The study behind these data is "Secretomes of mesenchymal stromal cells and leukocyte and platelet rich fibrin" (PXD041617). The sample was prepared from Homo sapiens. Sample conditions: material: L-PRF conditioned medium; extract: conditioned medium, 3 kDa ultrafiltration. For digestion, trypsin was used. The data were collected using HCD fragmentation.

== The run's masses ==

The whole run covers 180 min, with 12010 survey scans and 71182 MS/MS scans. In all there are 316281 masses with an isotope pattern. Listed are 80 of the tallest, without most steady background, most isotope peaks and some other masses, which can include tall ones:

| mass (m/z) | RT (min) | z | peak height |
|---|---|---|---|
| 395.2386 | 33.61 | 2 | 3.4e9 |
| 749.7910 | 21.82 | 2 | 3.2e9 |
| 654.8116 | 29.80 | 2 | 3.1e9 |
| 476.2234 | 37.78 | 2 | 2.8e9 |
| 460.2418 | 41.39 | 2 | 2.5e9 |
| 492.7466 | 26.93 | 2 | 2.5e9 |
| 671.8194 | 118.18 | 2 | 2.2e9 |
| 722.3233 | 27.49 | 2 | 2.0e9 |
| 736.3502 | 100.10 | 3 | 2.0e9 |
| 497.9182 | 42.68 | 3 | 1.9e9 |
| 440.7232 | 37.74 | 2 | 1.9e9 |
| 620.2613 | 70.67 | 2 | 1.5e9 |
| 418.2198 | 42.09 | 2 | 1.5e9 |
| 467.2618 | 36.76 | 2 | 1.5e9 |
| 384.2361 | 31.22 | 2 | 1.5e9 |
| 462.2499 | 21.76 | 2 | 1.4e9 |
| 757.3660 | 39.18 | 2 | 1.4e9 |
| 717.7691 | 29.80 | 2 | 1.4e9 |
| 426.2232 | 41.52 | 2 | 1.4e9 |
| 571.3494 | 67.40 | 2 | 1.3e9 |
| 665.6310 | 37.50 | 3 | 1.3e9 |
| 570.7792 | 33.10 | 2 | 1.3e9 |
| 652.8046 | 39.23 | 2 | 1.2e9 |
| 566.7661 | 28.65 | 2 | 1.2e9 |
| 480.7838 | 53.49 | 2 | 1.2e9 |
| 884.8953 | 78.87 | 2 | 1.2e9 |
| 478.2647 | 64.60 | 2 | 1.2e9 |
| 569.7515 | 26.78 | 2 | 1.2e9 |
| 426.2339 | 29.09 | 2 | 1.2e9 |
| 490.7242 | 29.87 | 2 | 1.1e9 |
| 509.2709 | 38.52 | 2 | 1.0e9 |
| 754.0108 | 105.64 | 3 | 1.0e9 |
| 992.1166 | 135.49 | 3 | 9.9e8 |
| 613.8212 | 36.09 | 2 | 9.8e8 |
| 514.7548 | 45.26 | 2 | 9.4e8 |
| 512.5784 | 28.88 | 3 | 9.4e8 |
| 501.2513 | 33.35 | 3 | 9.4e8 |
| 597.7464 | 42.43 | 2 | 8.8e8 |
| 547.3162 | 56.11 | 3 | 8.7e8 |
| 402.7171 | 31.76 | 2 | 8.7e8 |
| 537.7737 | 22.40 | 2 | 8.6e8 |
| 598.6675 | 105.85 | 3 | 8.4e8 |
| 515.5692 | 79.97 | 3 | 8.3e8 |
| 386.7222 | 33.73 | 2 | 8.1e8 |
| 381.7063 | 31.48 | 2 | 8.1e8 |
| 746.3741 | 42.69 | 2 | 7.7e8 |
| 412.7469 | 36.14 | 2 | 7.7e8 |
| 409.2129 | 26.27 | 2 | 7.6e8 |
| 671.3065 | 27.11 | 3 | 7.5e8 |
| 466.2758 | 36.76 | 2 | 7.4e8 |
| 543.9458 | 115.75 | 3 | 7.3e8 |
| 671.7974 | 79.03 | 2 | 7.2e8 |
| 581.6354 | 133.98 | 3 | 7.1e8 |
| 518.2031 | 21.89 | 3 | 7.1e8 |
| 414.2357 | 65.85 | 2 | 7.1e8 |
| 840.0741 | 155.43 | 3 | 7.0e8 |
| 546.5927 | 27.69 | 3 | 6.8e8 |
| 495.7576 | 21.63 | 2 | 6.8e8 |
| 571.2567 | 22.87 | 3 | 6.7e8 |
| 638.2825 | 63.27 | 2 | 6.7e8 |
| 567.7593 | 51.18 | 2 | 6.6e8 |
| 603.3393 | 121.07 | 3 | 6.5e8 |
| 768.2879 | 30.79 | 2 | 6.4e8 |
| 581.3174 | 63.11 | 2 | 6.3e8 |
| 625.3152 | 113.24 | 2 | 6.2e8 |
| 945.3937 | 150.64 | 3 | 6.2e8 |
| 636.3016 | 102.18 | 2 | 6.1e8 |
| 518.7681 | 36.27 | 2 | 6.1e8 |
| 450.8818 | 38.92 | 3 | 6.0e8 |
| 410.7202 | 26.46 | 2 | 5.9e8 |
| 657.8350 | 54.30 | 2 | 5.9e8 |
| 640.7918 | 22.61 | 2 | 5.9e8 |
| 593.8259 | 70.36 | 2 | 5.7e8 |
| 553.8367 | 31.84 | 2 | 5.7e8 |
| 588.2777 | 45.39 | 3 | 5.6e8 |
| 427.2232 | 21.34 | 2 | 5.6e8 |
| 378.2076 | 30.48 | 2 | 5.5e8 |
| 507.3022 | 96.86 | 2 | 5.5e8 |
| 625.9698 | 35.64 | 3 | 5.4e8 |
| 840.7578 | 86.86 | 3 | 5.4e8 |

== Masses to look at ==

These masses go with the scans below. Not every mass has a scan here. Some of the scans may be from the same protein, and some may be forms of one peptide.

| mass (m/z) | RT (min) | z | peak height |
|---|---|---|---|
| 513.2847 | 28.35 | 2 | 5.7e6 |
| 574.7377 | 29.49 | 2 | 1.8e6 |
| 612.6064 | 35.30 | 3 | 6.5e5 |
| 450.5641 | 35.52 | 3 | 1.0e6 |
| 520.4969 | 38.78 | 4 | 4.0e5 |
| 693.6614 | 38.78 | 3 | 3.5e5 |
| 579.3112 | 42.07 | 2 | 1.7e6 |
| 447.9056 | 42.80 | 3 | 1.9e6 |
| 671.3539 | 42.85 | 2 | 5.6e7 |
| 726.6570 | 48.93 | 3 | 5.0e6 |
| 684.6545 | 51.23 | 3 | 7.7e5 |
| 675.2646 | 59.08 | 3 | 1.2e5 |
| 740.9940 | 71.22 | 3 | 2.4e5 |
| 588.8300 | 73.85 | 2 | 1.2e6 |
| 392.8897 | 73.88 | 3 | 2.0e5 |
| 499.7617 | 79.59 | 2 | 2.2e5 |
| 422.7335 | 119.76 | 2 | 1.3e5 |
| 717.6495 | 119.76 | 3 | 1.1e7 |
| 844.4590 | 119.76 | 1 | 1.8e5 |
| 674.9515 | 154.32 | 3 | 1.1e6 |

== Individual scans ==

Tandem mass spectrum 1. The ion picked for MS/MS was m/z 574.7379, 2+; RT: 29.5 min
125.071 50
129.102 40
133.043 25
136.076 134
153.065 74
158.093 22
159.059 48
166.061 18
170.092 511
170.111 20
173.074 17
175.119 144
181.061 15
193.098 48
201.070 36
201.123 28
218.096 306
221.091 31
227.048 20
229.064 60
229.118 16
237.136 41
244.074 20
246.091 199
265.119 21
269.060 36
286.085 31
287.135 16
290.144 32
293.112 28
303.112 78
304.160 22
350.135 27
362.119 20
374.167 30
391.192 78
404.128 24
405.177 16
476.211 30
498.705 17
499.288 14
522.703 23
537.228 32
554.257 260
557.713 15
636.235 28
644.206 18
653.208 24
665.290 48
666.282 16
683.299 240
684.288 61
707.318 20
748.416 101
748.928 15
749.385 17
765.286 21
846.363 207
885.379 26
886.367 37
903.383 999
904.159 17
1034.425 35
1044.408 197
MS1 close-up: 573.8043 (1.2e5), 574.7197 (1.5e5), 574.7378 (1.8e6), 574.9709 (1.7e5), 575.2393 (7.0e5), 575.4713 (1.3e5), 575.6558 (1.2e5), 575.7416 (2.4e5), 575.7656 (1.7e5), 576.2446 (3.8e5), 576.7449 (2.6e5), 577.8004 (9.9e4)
Interpretation: NMGYEYSER
Chance of being right: 0.99
Alternative assignments: -
Assignments: 136.076: imm(Y), 158.093: y1-17, 175.119: y1, 193.098: int(GY-28), 218.096: a2, 221.091: int(GY), 229.064: b2-17, 246.091: b2, 265.119: int(YE-28), 286.085: b3-17, 287.135: y2-17, 293.112: int(YE), 303.112: b3, 304.160: y2, 350.135: int(GYE), 374.167: y3-17, 391.192: y3, 537.228: y4-17, 554.257: y4, 665.290: y5-18, 683.299: y5, 846.363: y6, 885.379: y7-18, 903.383: y7, 1034.425: y8

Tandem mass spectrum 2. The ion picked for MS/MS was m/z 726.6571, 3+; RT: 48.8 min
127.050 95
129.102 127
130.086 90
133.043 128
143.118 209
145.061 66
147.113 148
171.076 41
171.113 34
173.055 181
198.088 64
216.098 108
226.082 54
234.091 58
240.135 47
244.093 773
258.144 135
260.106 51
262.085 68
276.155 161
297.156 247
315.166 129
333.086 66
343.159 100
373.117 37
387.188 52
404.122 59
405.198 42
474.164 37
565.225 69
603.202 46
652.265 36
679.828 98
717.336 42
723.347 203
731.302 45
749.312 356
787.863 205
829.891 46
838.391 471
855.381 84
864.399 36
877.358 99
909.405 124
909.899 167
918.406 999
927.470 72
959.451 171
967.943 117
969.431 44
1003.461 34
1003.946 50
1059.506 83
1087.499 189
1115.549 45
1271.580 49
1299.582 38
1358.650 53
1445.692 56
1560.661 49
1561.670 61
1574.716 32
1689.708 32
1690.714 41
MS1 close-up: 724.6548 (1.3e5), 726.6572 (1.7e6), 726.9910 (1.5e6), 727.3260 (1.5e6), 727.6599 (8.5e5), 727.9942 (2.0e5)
Interpretation: GDAVC(+57.02)TESGWRPLPSC(+57.02)EEK
Chance of being right: 0.99
Alternative assignments: -
Assignments: 129.102: y1-18, 130.086: y1-17, 133.043: imm(C(cam)), 143.118: int(AV-28), 145.061: a2, 147.113: y1, 171.113: int(AV), 173.055: b2, 216.098: a3, 226.082: b3-18, 234.091: int(C(+57.02)T-28), 244.093: b3, 258.144: y2-18, 260.106: int(VC(+57.02)), 262.085: int(C(+57.02)T), 276.155: y2, 315.166: a4, 343.159: b4, 387.188: y3-18, 405.198: y3, 474.164: int(PSC(+57.02)E), 565.225: y4, 652.265: y5, 679.828: y11^2+, 723.347: y12^2+, 731.302: y6-18, 749.312: y6, 787.863: y13^2+, 838.391: y14^2+, 909.405: y15-18^2+, 909.899: y15-17^2+, 918.406: y15^2+, 959.451: y8, 967.943: y16^2+, 1003.461: y17^2+, 1115.549: y9, 1358.650: y11, 1445.692: y12, 1574.716: y13

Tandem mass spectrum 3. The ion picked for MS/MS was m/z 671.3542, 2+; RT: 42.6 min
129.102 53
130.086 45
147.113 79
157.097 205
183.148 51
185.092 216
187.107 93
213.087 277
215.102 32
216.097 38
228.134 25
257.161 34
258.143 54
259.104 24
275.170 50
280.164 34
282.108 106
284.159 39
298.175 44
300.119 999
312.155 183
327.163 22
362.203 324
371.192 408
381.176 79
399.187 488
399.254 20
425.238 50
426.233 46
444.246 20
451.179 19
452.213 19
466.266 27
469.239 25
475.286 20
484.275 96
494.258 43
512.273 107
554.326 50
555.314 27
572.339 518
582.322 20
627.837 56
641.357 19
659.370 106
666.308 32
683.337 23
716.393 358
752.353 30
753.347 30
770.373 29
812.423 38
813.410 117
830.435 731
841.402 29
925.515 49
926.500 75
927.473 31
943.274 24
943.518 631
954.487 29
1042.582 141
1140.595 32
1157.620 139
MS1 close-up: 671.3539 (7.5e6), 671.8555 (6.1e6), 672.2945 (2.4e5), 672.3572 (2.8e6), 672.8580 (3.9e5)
Interpretation: SPDVINGSPISQK
Chance of being right: 0.99
Alternative assignments: -
Assignments: 129.102: y1-18, 130.086: y1-17, 147.113: y1, 157.097: a2, 185.092: b2, 187.107: int(DV-28), 213.087: int(PD), 215.102: int(DV), 216.097: int(SQ), 228.134: int(IN), 257.161: y2-18, 258.143: y2-17, 259.104: int(NGS), 275.170: y2, 280.164: int(SPI-18), 282.108: b3-18, 298.175: int(SPI), 300.119: b3, 312.155: int(PDV), 362.203: y3, 371.192: a4, 381.176: b4-18, 399.187: b4, 425.238: int(PDVI), 426.233: int(PISQ), 475.286: y4, 484.275: a5, 494.258: b5-18, 512.273: b5, 554.326: y5-18, 555.314: y5-17, 572.339: y5, 627.837: y12^2+, 641.357: y6-18, 659.370: y6, 666.308: b7-17, 683.337: b7, 716.393: y7, 752.353: b8-18, 753.347: b8-17, 770.373: b8, 812.423: y8-18, 813.410: y8-17, 830.435: y8, 925.515: y9-18, 926.500: y9-17, 943.518: y9, 1042.582: y10, 1140.595: y11-17, 1157.620: y11

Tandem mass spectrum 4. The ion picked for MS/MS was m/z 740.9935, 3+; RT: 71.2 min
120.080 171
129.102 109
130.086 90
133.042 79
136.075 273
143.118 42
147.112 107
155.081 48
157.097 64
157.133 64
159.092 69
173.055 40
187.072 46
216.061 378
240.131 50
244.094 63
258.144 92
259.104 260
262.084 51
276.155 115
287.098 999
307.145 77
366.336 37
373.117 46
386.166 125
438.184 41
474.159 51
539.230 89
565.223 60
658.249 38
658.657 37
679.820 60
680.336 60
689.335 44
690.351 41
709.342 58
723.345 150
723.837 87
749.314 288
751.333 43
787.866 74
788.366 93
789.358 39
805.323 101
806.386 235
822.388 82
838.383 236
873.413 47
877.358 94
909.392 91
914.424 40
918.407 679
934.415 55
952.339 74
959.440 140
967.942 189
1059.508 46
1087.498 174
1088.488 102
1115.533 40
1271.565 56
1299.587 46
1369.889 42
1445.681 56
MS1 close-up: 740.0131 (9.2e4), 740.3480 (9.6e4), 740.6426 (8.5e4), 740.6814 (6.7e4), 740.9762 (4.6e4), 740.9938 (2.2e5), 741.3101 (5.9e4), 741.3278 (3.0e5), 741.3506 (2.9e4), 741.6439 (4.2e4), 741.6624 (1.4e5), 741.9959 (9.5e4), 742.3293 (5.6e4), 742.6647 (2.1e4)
Against scan 2, this peptide measures about 43.01 Da heavier. The peaks in common include that scan's y9, y11^2+, y12, y12^2+, y13^2+, y14^2+, y15^2+ and y16^2+. Shifted by that mass: that scan's b2 to 216.061, b3 to 287.098, b4 to 386.166.
Interpretation: (+43.01)-GDAVC(+57.02)TESGWRPLPSC(+57.02)EEK
Chance of being right: 0.90
Alternative assignments: -
Assignments: 129.102: y1-18, 130.086: y1-17, 133.042: imm(C(cam)), 147.112: y1, 159.092: imm(W), 187.072: int(DA), 216.061: b2, 258.144: y2-18, 259.104: a3, 262.084: int(C(+57.02)T), 276.155: y2, 287.098: b3, 386.166: b4, 565.223: y4, 679.820: y11^2+, 723.345: y12^2+, 749.314: y6, 787.866: y13^2+, 788.366: y13^2+ M+1, 838.383: y14^2+, 909.392: y15-18^2+, 918.407: y15^2+, 959.440: y8, 967.942: y16^2+, 1115.533: y9, 1445.681: y12

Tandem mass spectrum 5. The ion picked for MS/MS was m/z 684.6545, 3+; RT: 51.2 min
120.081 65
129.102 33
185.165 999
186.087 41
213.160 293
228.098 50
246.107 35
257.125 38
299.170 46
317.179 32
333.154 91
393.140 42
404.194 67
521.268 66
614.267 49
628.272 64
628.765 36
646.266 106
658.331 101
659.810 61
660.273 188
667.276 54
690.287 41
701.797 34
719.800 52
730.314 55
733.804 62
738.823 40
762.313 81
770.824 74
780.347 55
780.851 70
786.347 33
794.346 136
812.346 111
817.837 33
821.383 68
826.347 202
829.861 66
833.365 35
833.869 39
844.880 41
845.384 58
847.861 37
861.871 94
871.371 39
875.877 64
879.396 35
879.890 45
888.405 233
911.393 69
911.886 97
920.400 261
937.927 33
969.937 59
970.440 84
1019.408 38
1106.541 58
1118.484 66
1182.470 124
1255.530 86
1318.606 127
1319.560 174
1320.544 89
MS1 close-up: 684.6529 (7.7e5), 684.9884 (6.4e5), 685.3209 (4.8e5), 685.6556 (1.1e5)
Interpretation: IVSSAM(+15.99)EPDREYHFGQAV
Chance of being right: 0.99
Alternative assignments: -
Assignments: 120.081: imm(F), 185.165: a2, 186.087: int(GQ), 213.160: b2, 228.098: int(SSA-18), 246.107: int(SSA), 257.125: int(GQA), 299.170: y3-18, 317.179: y3, 333.154: int(FGQ), 393.140: int(SSAM(+15.99)), 404.194: int(FGQA), 521.268: y5, 658.331: y6, 659.810: y11^2+, 821.383: y7, 833.365: y14^2+, 833.869: y14^2+ M+1, 888.405: y16-64^2+, 911.393: y16-18^2+, 911.886: y16-17^2+, 920.400: y16^2+, 969.937: y17^2+, 970.440: y17^2+ M+1, 1106.541: y9, 1318.606: y11

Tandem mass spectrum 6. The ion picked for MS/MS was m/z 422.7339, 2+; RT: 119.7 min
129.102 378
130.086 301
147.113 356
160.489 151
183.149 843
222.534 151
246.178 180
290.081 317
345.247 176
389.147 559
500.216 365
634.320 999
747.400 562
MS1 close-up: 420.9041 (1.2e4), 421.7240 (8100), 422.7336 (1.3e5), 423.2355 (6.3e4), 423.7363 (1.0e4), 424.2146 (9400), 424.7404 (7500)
Interpretation: PIC(+57.02)EVVK
Chance of being right: 0.99
Alternative assignments: -
Assignments: 129.102: y1-18, 130.086: y1-17, 147.113: y1, 183.149: a2, 246.178: y2, 290.081: int(C(+57.02)E), 345.247: y3, 389.147: int(C(+57.02)EV), 500.216: b4, 634.320: y5, 747.400: y6

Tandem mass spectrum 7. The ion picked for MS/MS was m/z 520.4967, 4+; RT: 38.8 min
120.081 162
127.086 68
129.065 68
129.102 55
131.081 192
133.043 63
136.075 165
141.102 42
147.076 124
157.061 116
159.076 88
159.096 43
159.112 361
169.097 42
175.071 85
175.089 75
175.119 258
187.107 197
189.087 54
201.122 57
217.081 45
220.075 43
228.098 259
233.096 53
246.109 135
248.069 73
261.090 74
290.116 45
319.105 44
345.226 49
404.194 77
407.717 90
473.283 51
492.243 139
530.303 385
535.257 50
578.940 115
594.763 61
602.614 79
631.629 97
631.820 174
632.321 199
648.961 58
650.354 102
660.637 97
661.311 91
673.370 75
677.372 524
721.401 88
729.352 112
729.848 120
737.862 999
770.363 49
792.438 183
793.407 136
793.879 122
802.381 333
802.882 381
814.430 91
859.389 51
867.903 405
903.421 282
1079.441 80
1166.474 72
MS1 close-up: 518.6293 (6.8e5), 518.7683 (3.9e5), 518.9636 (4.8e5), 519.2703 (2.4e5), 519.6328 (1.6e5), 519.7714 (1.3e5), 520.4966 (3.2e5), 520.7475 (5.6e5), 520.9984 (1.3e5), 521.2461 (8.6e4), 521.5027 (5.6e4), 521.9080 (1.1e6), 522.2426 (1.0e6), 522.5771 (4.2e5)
Interpretation: VSSAMEPDREYHFGQAVR
Chance of being right: 0.99
Alternative assignments: -
Assignments: 120.081: imm(F), 131.081: int(SA-28), 136.075: imm(Y), 147.076: int(SS-28), 157.061: int(SS-18), 159.076: int(SA), 159.112: a2, 169.097: b2-18, 175.071: int(SS), 175.119: y1, 187.107: b2, 228.098: int(SSA-18), 233.096: int(ME-28), 246.109: int(SSA), 261.090: int(ME), 290.116: int(SAM), 345.226: y3, 404.194: int(FGQA), 407.717: y7^2+, 473.283: y4, 492.243: y12^3+, 530.303: y5, 535.257: y13^3+, 578.940: y14^3+, 602.614: y15^3+, 631.629: y16^3+, 631.820: y10^2+, 632.321: y10^2+ M+1, 660.637: y17^3+, 677.372: y6, 729.352: y12-17^2+, 729.848: y12-17^2+ M+1, 737.862: y12^2+, 802.381: y13^2+, 802.882: y13^2+ M+1, 814.430: y7, 859.389: y14-17^2+, 867.903: y14^2+, 903.421: y15^2+

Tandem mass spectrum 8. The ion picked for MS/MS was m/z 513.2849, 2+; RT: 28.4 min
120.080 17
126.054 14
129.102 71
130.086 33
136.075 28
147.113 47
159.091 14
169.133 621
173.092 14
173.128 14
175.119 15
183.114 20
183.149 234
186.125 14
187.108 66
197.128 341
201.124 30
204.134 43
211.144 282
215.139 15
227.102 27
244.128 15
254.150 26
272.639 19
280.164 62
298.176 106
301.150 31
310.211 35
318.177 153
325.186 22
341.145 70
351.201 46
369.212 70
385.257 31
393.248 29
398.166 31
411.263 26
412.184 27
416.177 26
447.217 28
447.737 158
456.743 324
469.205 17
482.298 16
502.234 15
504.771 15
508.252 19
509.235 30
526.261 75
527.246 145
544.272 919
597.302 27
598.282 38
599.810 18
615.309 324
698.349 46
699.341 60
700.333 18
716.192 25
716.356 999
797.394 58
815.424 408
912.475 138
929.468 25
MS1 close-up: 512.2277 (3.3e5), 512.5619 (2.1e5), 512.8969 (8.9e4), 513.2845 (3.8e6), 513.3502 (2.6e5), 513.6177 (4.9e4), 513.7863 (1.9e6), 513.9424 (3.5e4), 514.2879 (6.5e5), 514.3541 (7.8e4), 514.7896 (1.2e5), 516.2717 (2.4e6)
Interpretation: LPVTAPENGK
Chance of being right: 0.99
Alternative assignments: -
Assignments: 129.102: y1-18, 130.086: y1-17, 147.113: y1, 169.133: int(PV-28), 173.092: int(TA), 173.128: int(VT-28), 183.114: int(VT-18), 183.149: a2, 186.125: y2-18, 187.108: y2-17, 197.128: int(PV), 201.124: int(VT), 204.134: y2, 211.144: b2, 227.102: int(PE), 272.639: y5^2+, 280.164: int(PVT-18), 298.176: int(PVT), 301.150: y3-17, 310.211: b3, 318.177: y3, 341.145: int(PEN), 369.212: int(PVTA), 393.248: b4-18, 398.166: int(PENG), 411.263: b4, 412.184: int(APEN), 447.217: y4, 447.737: y9-18^2+, 456.743: y9^2+, 482.298: b5, 504.771: prec-17^2+, 526.261: y5-18, 527.246: y5-17, 544.272: y5, 597.302: y6-18, 598.282: y6-17, 615.309: y6, 698.349: y7-18, 716.356: y7, 815.424: y8, 912.475: y9

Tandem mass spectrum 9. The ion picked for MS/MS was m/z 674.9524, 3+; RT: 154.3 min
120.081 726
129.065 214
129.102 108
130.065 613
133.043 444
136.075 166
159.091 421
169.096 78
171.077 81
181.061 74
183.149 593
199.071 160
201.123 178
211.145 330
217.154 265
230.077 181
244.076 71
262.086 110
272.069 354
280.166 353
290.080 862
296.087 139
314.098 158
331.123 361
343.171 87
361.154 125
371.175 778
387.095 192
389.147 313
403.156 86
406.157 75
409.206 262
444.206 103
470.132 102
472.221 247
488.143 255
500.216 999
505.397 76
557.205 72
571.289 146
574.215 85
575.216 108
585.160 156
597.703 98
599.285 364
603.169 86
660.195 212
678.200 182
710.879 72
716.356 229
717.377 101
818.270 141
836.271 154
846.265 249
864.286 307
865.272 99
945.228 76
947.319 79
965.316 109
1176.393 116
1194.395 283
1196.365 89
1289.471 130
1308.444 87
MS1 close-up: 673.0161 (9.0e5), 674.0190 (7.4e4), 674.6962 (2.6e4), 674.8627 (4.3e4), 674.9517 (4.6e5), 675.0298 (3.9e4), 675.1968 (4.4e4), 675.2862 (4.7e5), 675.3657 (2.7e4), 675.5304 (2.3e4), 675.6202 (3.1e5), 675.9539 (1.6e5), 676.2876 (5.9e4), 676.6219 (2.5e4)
Interpretation: EC(+57.02)DTDGWTNDIPIC(+57.02)EVV
Chance of being right: 0.90
Alternative assignments: -
Assignments: 133.043: imm(C(cam)), 159.091: imm(W), 217.154: y2, 262.086: a2, 272.069: b2-18, 290.080: b2, 331.123: int(TND), 371.175: int(PIC(+57.02)), 387.095: b3-18, 389.147: int(C(+57.02)EV), 444.206: int(TNDI), 488.143: b4-18, 500.216: int(PIC(+57.02)E), 599.285: int(PIC(+57.02)EV), 603.169: b5-18, 660.195: b6-18, 678.200: b6, 716.356: y6, 846.265: b7-18, 864.286: b7, 947.319: b8-18, 965.316: b8, 1176.393: b10-18, 1194.395: b10, 1289.471: b11-18

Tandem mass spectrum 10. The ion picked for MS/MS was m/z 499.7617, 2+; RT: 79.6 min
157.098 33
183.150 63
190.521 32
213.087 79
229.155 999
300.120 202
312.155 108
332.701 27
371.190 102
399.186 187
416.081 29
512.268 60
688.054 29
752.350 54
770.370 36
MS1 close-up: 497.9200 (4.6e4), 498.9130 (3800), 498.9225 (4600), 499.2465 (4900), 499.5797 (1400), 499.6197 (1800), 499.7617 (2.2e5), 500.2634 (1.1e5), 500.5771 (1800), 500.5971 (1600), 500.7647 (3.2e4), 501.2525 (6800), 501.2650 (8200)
Relative to scan 3, this peptide measures about 343.18 Da lighter. The peaks in common include scan 3's b3, b4, b5 and b8. Shifted by that mass: that scan's y5 to 229.155 (y2 here).
Interpretation: SPDVINGSPI
Chance of being right: 0.80
Alternative assignments: -
Assignments: 157.098: a2, 213.087: int(PD), 229.155: y2, 300.120: b3, 312.155: int(PDV), 371.190: a4, 399.186: b4, 512.268: b5, 752.350: b8-18, 770.370: b8

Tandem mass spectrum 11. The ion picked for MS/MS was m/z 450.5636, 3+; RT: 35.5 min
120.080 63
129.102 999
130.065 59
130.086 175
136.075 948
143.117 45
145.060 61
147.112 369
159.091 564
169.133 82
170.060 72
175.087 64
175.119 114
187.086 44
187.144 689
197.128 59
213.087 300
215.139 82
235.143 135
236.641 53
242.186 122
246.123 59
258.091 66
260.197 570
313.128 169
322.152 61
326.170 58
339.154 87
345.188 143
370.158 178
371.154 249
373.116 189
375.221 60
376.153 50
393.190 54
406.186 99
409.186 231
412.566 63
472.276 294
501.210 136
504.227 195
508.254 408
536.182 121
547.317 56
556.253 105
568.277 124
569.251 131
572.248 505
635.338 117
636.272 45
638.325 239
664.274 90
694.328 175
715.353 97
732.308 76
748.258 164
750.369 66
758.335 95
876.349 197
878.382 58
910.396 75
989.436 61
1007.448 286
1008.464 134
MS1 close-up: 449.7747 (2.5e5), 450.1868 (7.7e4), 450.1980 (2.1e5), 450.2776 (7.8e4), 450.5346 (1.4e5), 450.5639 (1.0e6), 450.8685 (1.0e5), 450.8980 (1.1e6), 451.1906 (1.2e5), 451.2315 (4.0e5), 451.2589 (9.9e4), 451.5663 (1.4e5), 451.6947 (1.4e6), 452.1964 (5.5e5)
Interpretation: TLKPC(+57.02)DYPDIK
Chance of being right: 0.99
Alternative assignments: -
Assignments: 129.102: y1-18, 130.086: y1-17, 136.075: imm(Y), 147.112: y1, 187.144: a2, 197.128: b2-18, 215.139: b2, 236.641: y4^2+, 242.186: y2-18, 260.197: y2, 326.170: int(PDI), 373.116: int(PC(+57.02)D), 375.221: y3, 376.153: int(DYP), 472.276: y4, 501.210: int(KPC(+57.02)D), 504.227: y8^2+, 536.182: int(PC(+57.02)DY), 568.277: y9^2+, 635.338: y5, 748.258: int(PC(+57.02)DYPD), 750.369: y6, 910.396: y7, 989.436: y8-18, 1007.448: y8

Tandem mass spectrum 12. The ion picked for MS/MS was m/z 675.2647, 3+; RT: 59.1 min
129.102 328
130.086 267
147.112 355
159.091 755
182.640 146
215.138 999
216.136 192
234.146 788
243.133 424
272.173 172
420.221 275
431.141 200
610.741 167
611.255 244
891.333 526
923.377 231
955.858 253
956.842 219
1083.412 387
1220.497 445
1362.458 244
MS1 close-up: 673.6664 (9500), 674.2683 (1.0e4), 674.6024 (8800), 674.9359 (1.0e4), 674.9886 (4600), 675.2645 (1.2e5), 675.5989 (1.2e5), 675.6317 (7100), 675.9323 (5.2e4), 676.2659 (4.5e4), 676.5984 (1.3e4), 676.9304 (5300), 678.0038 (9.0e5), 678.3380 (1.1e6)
Interpretation: IEGDEEMHC(+57.02)SD(-18.01)DGFWSK
Chance of being right: 0.30
Alternative assignments: IEGDEEMHC(+57.02)SDD(-18.01)GFWSK [0.30]; IEGDEEMHC(+57.02)S(-18.01)DDGFWSK [0.30]
Positional isomers that this scan does not fully resolve.
Assignments for the leading candidate: 129.102: y1-18, 130.086: y1-17, 147.112: y1, 159.091: imm(W), 215.138: a2, 216.136: y2-18, 234.146: y2, 243.133: b2, 420.221: y3, 431.141: int(EGDE), 610.741: y10^2+, 891.333: y15^2+, 923.377: y8, 955.858: y16^2+, 1083.412: y9, 1220.497: y10

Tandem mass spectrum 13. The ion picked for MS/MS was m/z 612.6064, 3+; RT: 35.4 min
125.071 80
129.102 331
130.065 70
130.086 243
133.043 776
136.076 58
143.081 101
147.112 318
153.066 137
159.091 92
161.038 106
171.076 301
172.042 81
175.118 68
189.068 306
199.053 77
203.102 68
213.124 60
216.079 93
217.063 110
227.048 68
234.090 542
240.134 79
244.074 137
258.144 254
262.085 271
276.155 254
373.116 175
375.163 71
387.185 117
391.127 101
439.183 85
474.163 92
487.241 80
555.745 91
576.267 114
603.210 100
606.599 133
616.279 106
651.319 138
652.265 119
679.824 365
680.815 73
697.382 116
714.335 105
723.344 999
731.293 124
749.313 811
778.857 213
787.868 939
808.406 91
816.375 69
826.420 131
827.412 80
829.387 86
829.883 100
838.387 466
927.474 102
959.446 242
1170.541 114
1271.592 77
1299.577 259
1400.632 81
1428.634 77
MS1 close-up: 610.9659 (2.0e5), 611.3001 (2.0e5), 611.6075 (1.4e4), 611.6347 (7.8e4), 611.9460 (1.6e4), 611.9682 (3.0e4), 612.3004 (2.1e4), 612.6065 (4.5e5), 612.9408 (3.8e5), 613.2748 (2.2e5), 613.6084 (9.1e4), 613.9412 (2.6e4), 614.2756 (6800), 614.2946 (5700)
Compared with scan 2, the neutral mass is about 342.15 Da lighter. Shared peaks include scan 2's y2, y5, y6, y8, y11^2+, y12^2+, y13^2+ and y14^2+.
Interpretation: C(+57.02)TESGWRPLPSC(+57.02)EEK
Chance of being right: 0.99
Alternative assignments: -
Assignments: 129.102: y1-18, 130.086: y1-17, 133.043: a1, 147.112: y1, 159.091: imm(W), 203.102: y3^2+, 234.090: a2, 244.074: b2-18, 258.144: y2-18, 262.085: b2, 276.155: y2, 373.116: b3-18, 375.163: y6^2+, 387.185: y3-18, 391.127: b3, 439.183: b7^2+, 474.163: int(PSC(+57.02)E), 487.241: int(SGWR), 603.210: int(PSC(+57.02)EE), 606.599: prec-18^3+, 651.319: y10^2+, 652.265: y5, 679.824: y11^2+, 714.335: y12-18^2+, 723.344: y12^2+, 731.293: y6-18, 749.313: y6, 778.857: y13-18^2+, 787.868: y13^2+, 829.387: y14-18^2+, 829.883: y14-17^2+, 838.387: y14^2+, 959.446: y8, 1271.592: b11

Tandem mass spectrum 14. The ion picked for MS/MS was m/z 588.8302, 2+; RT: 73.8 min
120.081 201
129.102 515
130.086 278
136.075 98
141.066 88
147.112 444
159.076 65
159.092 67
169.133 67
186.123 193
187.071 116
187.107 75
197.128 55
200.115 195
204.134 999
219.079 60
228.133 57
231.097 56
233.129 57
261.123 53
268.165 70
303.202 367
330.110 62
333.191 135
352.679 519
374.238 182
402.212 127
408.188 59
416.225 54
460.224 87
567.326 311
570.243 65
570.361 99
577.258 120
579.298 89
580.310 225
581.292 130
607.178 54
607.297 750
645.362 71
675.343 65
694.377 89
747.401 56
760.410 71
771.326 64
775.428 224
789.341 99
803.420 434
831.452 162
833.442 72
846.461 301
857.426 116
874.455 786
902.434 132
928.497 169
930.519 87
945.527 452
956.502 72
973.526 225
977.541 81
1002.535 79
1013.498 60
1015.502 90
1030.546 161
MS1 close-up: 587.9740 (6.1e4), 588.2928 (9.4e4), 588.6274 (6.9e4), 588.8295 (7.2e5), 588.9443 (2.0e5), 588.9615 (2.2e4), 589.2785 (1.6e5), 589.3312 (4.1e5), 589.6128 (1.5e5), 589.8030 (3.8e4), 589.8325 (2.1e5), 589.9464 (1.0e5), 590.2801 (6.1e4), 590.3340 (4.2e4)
Interpretation: (+43.01)-RPYFPVAVGK
Chance of being right: 0.85
Alternative assignments: -
Assignments: 120.081: imm(F), 129.102: y1-18, 130.086: y1-17, 136.075: imm(Y), 147.112: y1, 169.133: int(PV-28), 186.123: y2-18, 187.107: y2-17, 197.128: int(PV), 200.115: b1, 204.134: y2, 228.133: int(AVG), 233.129: int(PY-28), 261.123: int(PY), 268.165: int(PVA), 303.202: y3, 352.679: b5^2+, 374.238: y4, 402.212: b6^2+, 408.188: int(PYF), 570.361: y6, 580.310: prec-17^2+, 607.297: b4, 775.428: a6, 803.420: b6, 846.461: a7, 857.426: b7-17, 874.455: b7, 945.527: a8, 956.502: b8-17, 973.526: b8, 977.541: y9, 1030.546: b9

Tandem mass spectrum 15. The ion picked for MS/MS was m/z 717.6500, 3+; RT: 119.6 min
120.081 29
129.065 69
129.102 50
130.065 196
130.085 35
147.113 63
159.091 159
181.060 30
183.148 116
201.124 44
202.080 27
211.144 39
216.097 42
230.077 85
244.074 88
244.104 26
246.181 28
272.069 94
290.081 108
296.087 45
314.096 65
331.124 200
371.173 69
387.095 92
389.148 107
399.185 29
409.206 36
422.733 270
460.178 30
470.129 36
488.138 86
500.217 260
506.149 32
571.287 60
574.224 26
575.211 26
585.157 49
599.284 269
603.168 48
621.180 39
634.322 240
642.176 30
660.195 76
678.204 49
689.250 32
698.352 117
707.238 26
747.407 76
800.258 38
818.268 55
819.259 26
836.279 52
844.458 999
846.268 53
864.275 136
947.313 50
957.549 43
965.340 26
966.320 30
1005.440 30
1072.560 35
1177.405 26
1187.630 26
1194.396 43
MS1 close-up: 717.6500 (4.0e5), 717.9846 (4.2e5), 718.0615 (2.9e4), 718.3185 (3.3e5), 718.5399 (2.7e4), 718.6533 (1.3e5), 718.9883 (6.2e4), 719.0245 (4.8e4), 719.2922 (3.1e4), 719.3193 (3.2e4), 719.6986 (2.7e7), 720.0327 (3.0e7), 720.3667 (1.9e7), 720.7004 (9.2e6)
Relative to scan 9, this peptide measures about 128.09 Da heavier. Recurring here: scan 9's b2, b6, b7 and b10. Shifted by that mass: scan 9's y6 to 844.458 (y7 here).
Interpretation: EC(+57.02)DTDGWTNDIPIC(+57.02)EVVK
Chance of being right: 0.99
Alternative assignments: -
Assignments: 129.102: y1-18, 130.085: y1-17, 147.113: y1, 159.091: imm(W), 183.148: int(IP-28), 202.080: int(ND-28), 211.144: int(IP), 216.097: int(TN), 230.077: int(ND), 246.181: y2, 272.069: b2-18, 290.081: b2, 331.124: int(TND), 371.173: int(PIC(+57.02)), 387.095: b3-18, 389.148: int(C(+57.02)EV), 422.733: y7^2+, 460.178: int(TDGW), 488.138: b4-18, 500.217: int(PIC(+57.02)E), 506.149: b4, 599.284: int(PIC(+57.02)EV), 603.168: b5-18, 621.180: b5, 634.322: y5, 660.195: b6-18, 678.204: b6, 698.352: int(PIC(+57.02)EVV), 747.407: y6, 844.458: y7, 846.268: b7-18, 864.275: b7, 947.313: b8-18, 957.549: y8, 965.340: b8, 1072.560: y9, 1194.396: b10

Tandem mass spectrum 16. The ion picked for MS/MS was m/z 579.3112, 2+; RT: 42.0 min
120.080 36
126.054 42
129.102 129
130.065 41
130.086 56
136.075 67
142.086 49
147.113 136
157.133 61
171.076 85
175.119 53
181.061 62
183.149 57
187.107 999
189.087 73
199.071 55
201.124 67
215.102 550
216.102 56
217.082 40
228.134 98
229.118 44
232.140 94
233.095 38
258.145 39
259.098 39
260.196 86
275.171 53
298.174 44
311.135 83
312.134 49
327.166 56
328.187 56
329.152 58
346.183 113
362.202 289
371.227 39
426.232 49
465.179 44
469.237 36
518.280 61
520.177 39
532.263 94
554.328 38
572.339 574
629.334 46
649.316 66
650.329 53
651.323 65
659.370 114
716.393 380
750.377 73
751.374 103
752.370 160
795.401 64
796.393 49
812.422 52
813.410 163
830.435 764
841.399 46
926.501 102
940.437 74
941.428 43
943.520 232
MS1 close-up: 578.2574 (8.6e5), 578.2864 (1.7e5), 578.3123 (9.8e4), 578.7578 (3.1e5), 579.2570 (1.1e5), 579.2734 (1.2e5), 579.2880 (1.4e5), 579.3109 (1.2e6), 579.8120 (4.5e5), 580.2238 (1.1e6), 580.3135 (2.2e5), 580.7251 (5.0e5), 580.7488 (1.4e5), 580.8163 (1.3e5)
Compared with scan 3, the neutral mass is about 184.09 Da lighter. Shared peaks include scan 3's y1, y2, y3, y5, y6, y7, y8 and y9. Shifted by that mass: that scan's b4 to 215.102 (b2 here), b5 to 328.187 (b3 here).
Interpretation: DVINGSPISQK
Chance of being right: 0.99
Alternative assignments: -
Assignments: 129.102: y1-18, 130.086: y1-17, 147.113: y1, 187.107: a2, 201.124: int(IS), 215.102: b2, 228.134: int(IN), 258.145: y2-17, 275.171: y2, 298.174: int(SPI), 328.187: b3, 362.202: y3, 426.232: int(PISQ), 554.328: y5-18, 572.339: y5, 659.370: y6, 716.393: y7, 812.422: y8-18, 813.410: y8-17, 830.435: y8, 926.501: y9-17, 943.520: y9

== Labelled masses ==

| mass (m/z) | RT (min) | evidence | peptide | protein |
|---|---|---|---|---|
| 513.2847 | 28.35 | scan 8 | LPVTAPENGK | CFH |
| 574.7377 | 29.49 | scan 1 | NMGYEYSER | CFH |
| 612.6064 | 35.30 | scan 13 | C(+57.02)TESGWRPLPSC(+57.02)EEK | CFH |
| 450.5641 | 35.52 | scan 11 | TLKPC(+57.02)DYPDIK | CFH |
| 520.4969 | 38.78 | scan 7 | VSSAMEPDREYHFGQAVR | CFH |
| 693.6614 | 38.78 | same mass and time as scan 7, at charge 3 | VSSAMEPDREYHFGQAVR | CFH |
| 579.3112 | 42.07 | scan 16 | DVINGSPISQK | CFH |
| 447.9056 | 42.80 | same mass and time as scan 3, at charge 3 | SPDVINGSPISQK | CFH |
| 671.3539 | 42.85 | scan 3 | SPDVINGSPISQK | CFH |
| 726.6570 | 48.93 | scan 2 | GDAVC(+57.02)TESGWRPLPSC(+57.02)EEK | CFH |
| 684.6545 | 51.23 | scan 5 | IVSSAM(+15.99)EPDREYHFGQAV | CFH |
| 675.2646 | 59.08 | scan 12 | IEGDEEMHC(+57.02)SD(-18.01)DGFWSK (site uncertain) | CFH |
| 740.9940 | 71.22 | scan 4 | (+43.01)-GDAVC(+57.02)TESGWRPLPSC(+57.02)EEK | CFH |
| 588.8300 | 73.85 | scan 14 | (+43.01)-RPYFPVAVGK | CFH (or a close relative) |
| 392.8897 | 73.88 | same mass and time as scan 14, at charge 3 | (+43.01)-RPYFPVAVGK | CFH (or a close relative) |
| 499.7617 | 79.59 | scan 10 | SPDVINGSPI (uncertain) | CFH, if the peptide is right |
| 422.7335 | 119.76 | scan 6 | PIC(+57.02)EVVK | CFH |
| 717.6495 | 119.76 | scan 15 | EC(+57.02)DTDGWTNDIPIC(+57.02)EVVK | CFH |
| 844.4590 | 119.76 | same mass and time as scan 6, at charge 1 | PIC(+57.02)EVVK | CFH |
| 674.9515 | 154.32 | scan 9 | EC(+57.02)DTDGWTNDIPIC(+57.02)EVV | CFH |

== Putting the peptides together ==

- Scans 1, 2, 3, 4, 5, 6, 7, 8, 9, 11, 12, 13, 14, 15 and 16: 14 peptides of Complement factor H (CFH, P08603). These scans cover residues 128-145, 147-175, 184-200, 212-224, 238-265, 321-331 and 342-351 of its 1231 residues. 1 of the peptides could also come from a close relative. Scan 10 may belong here too.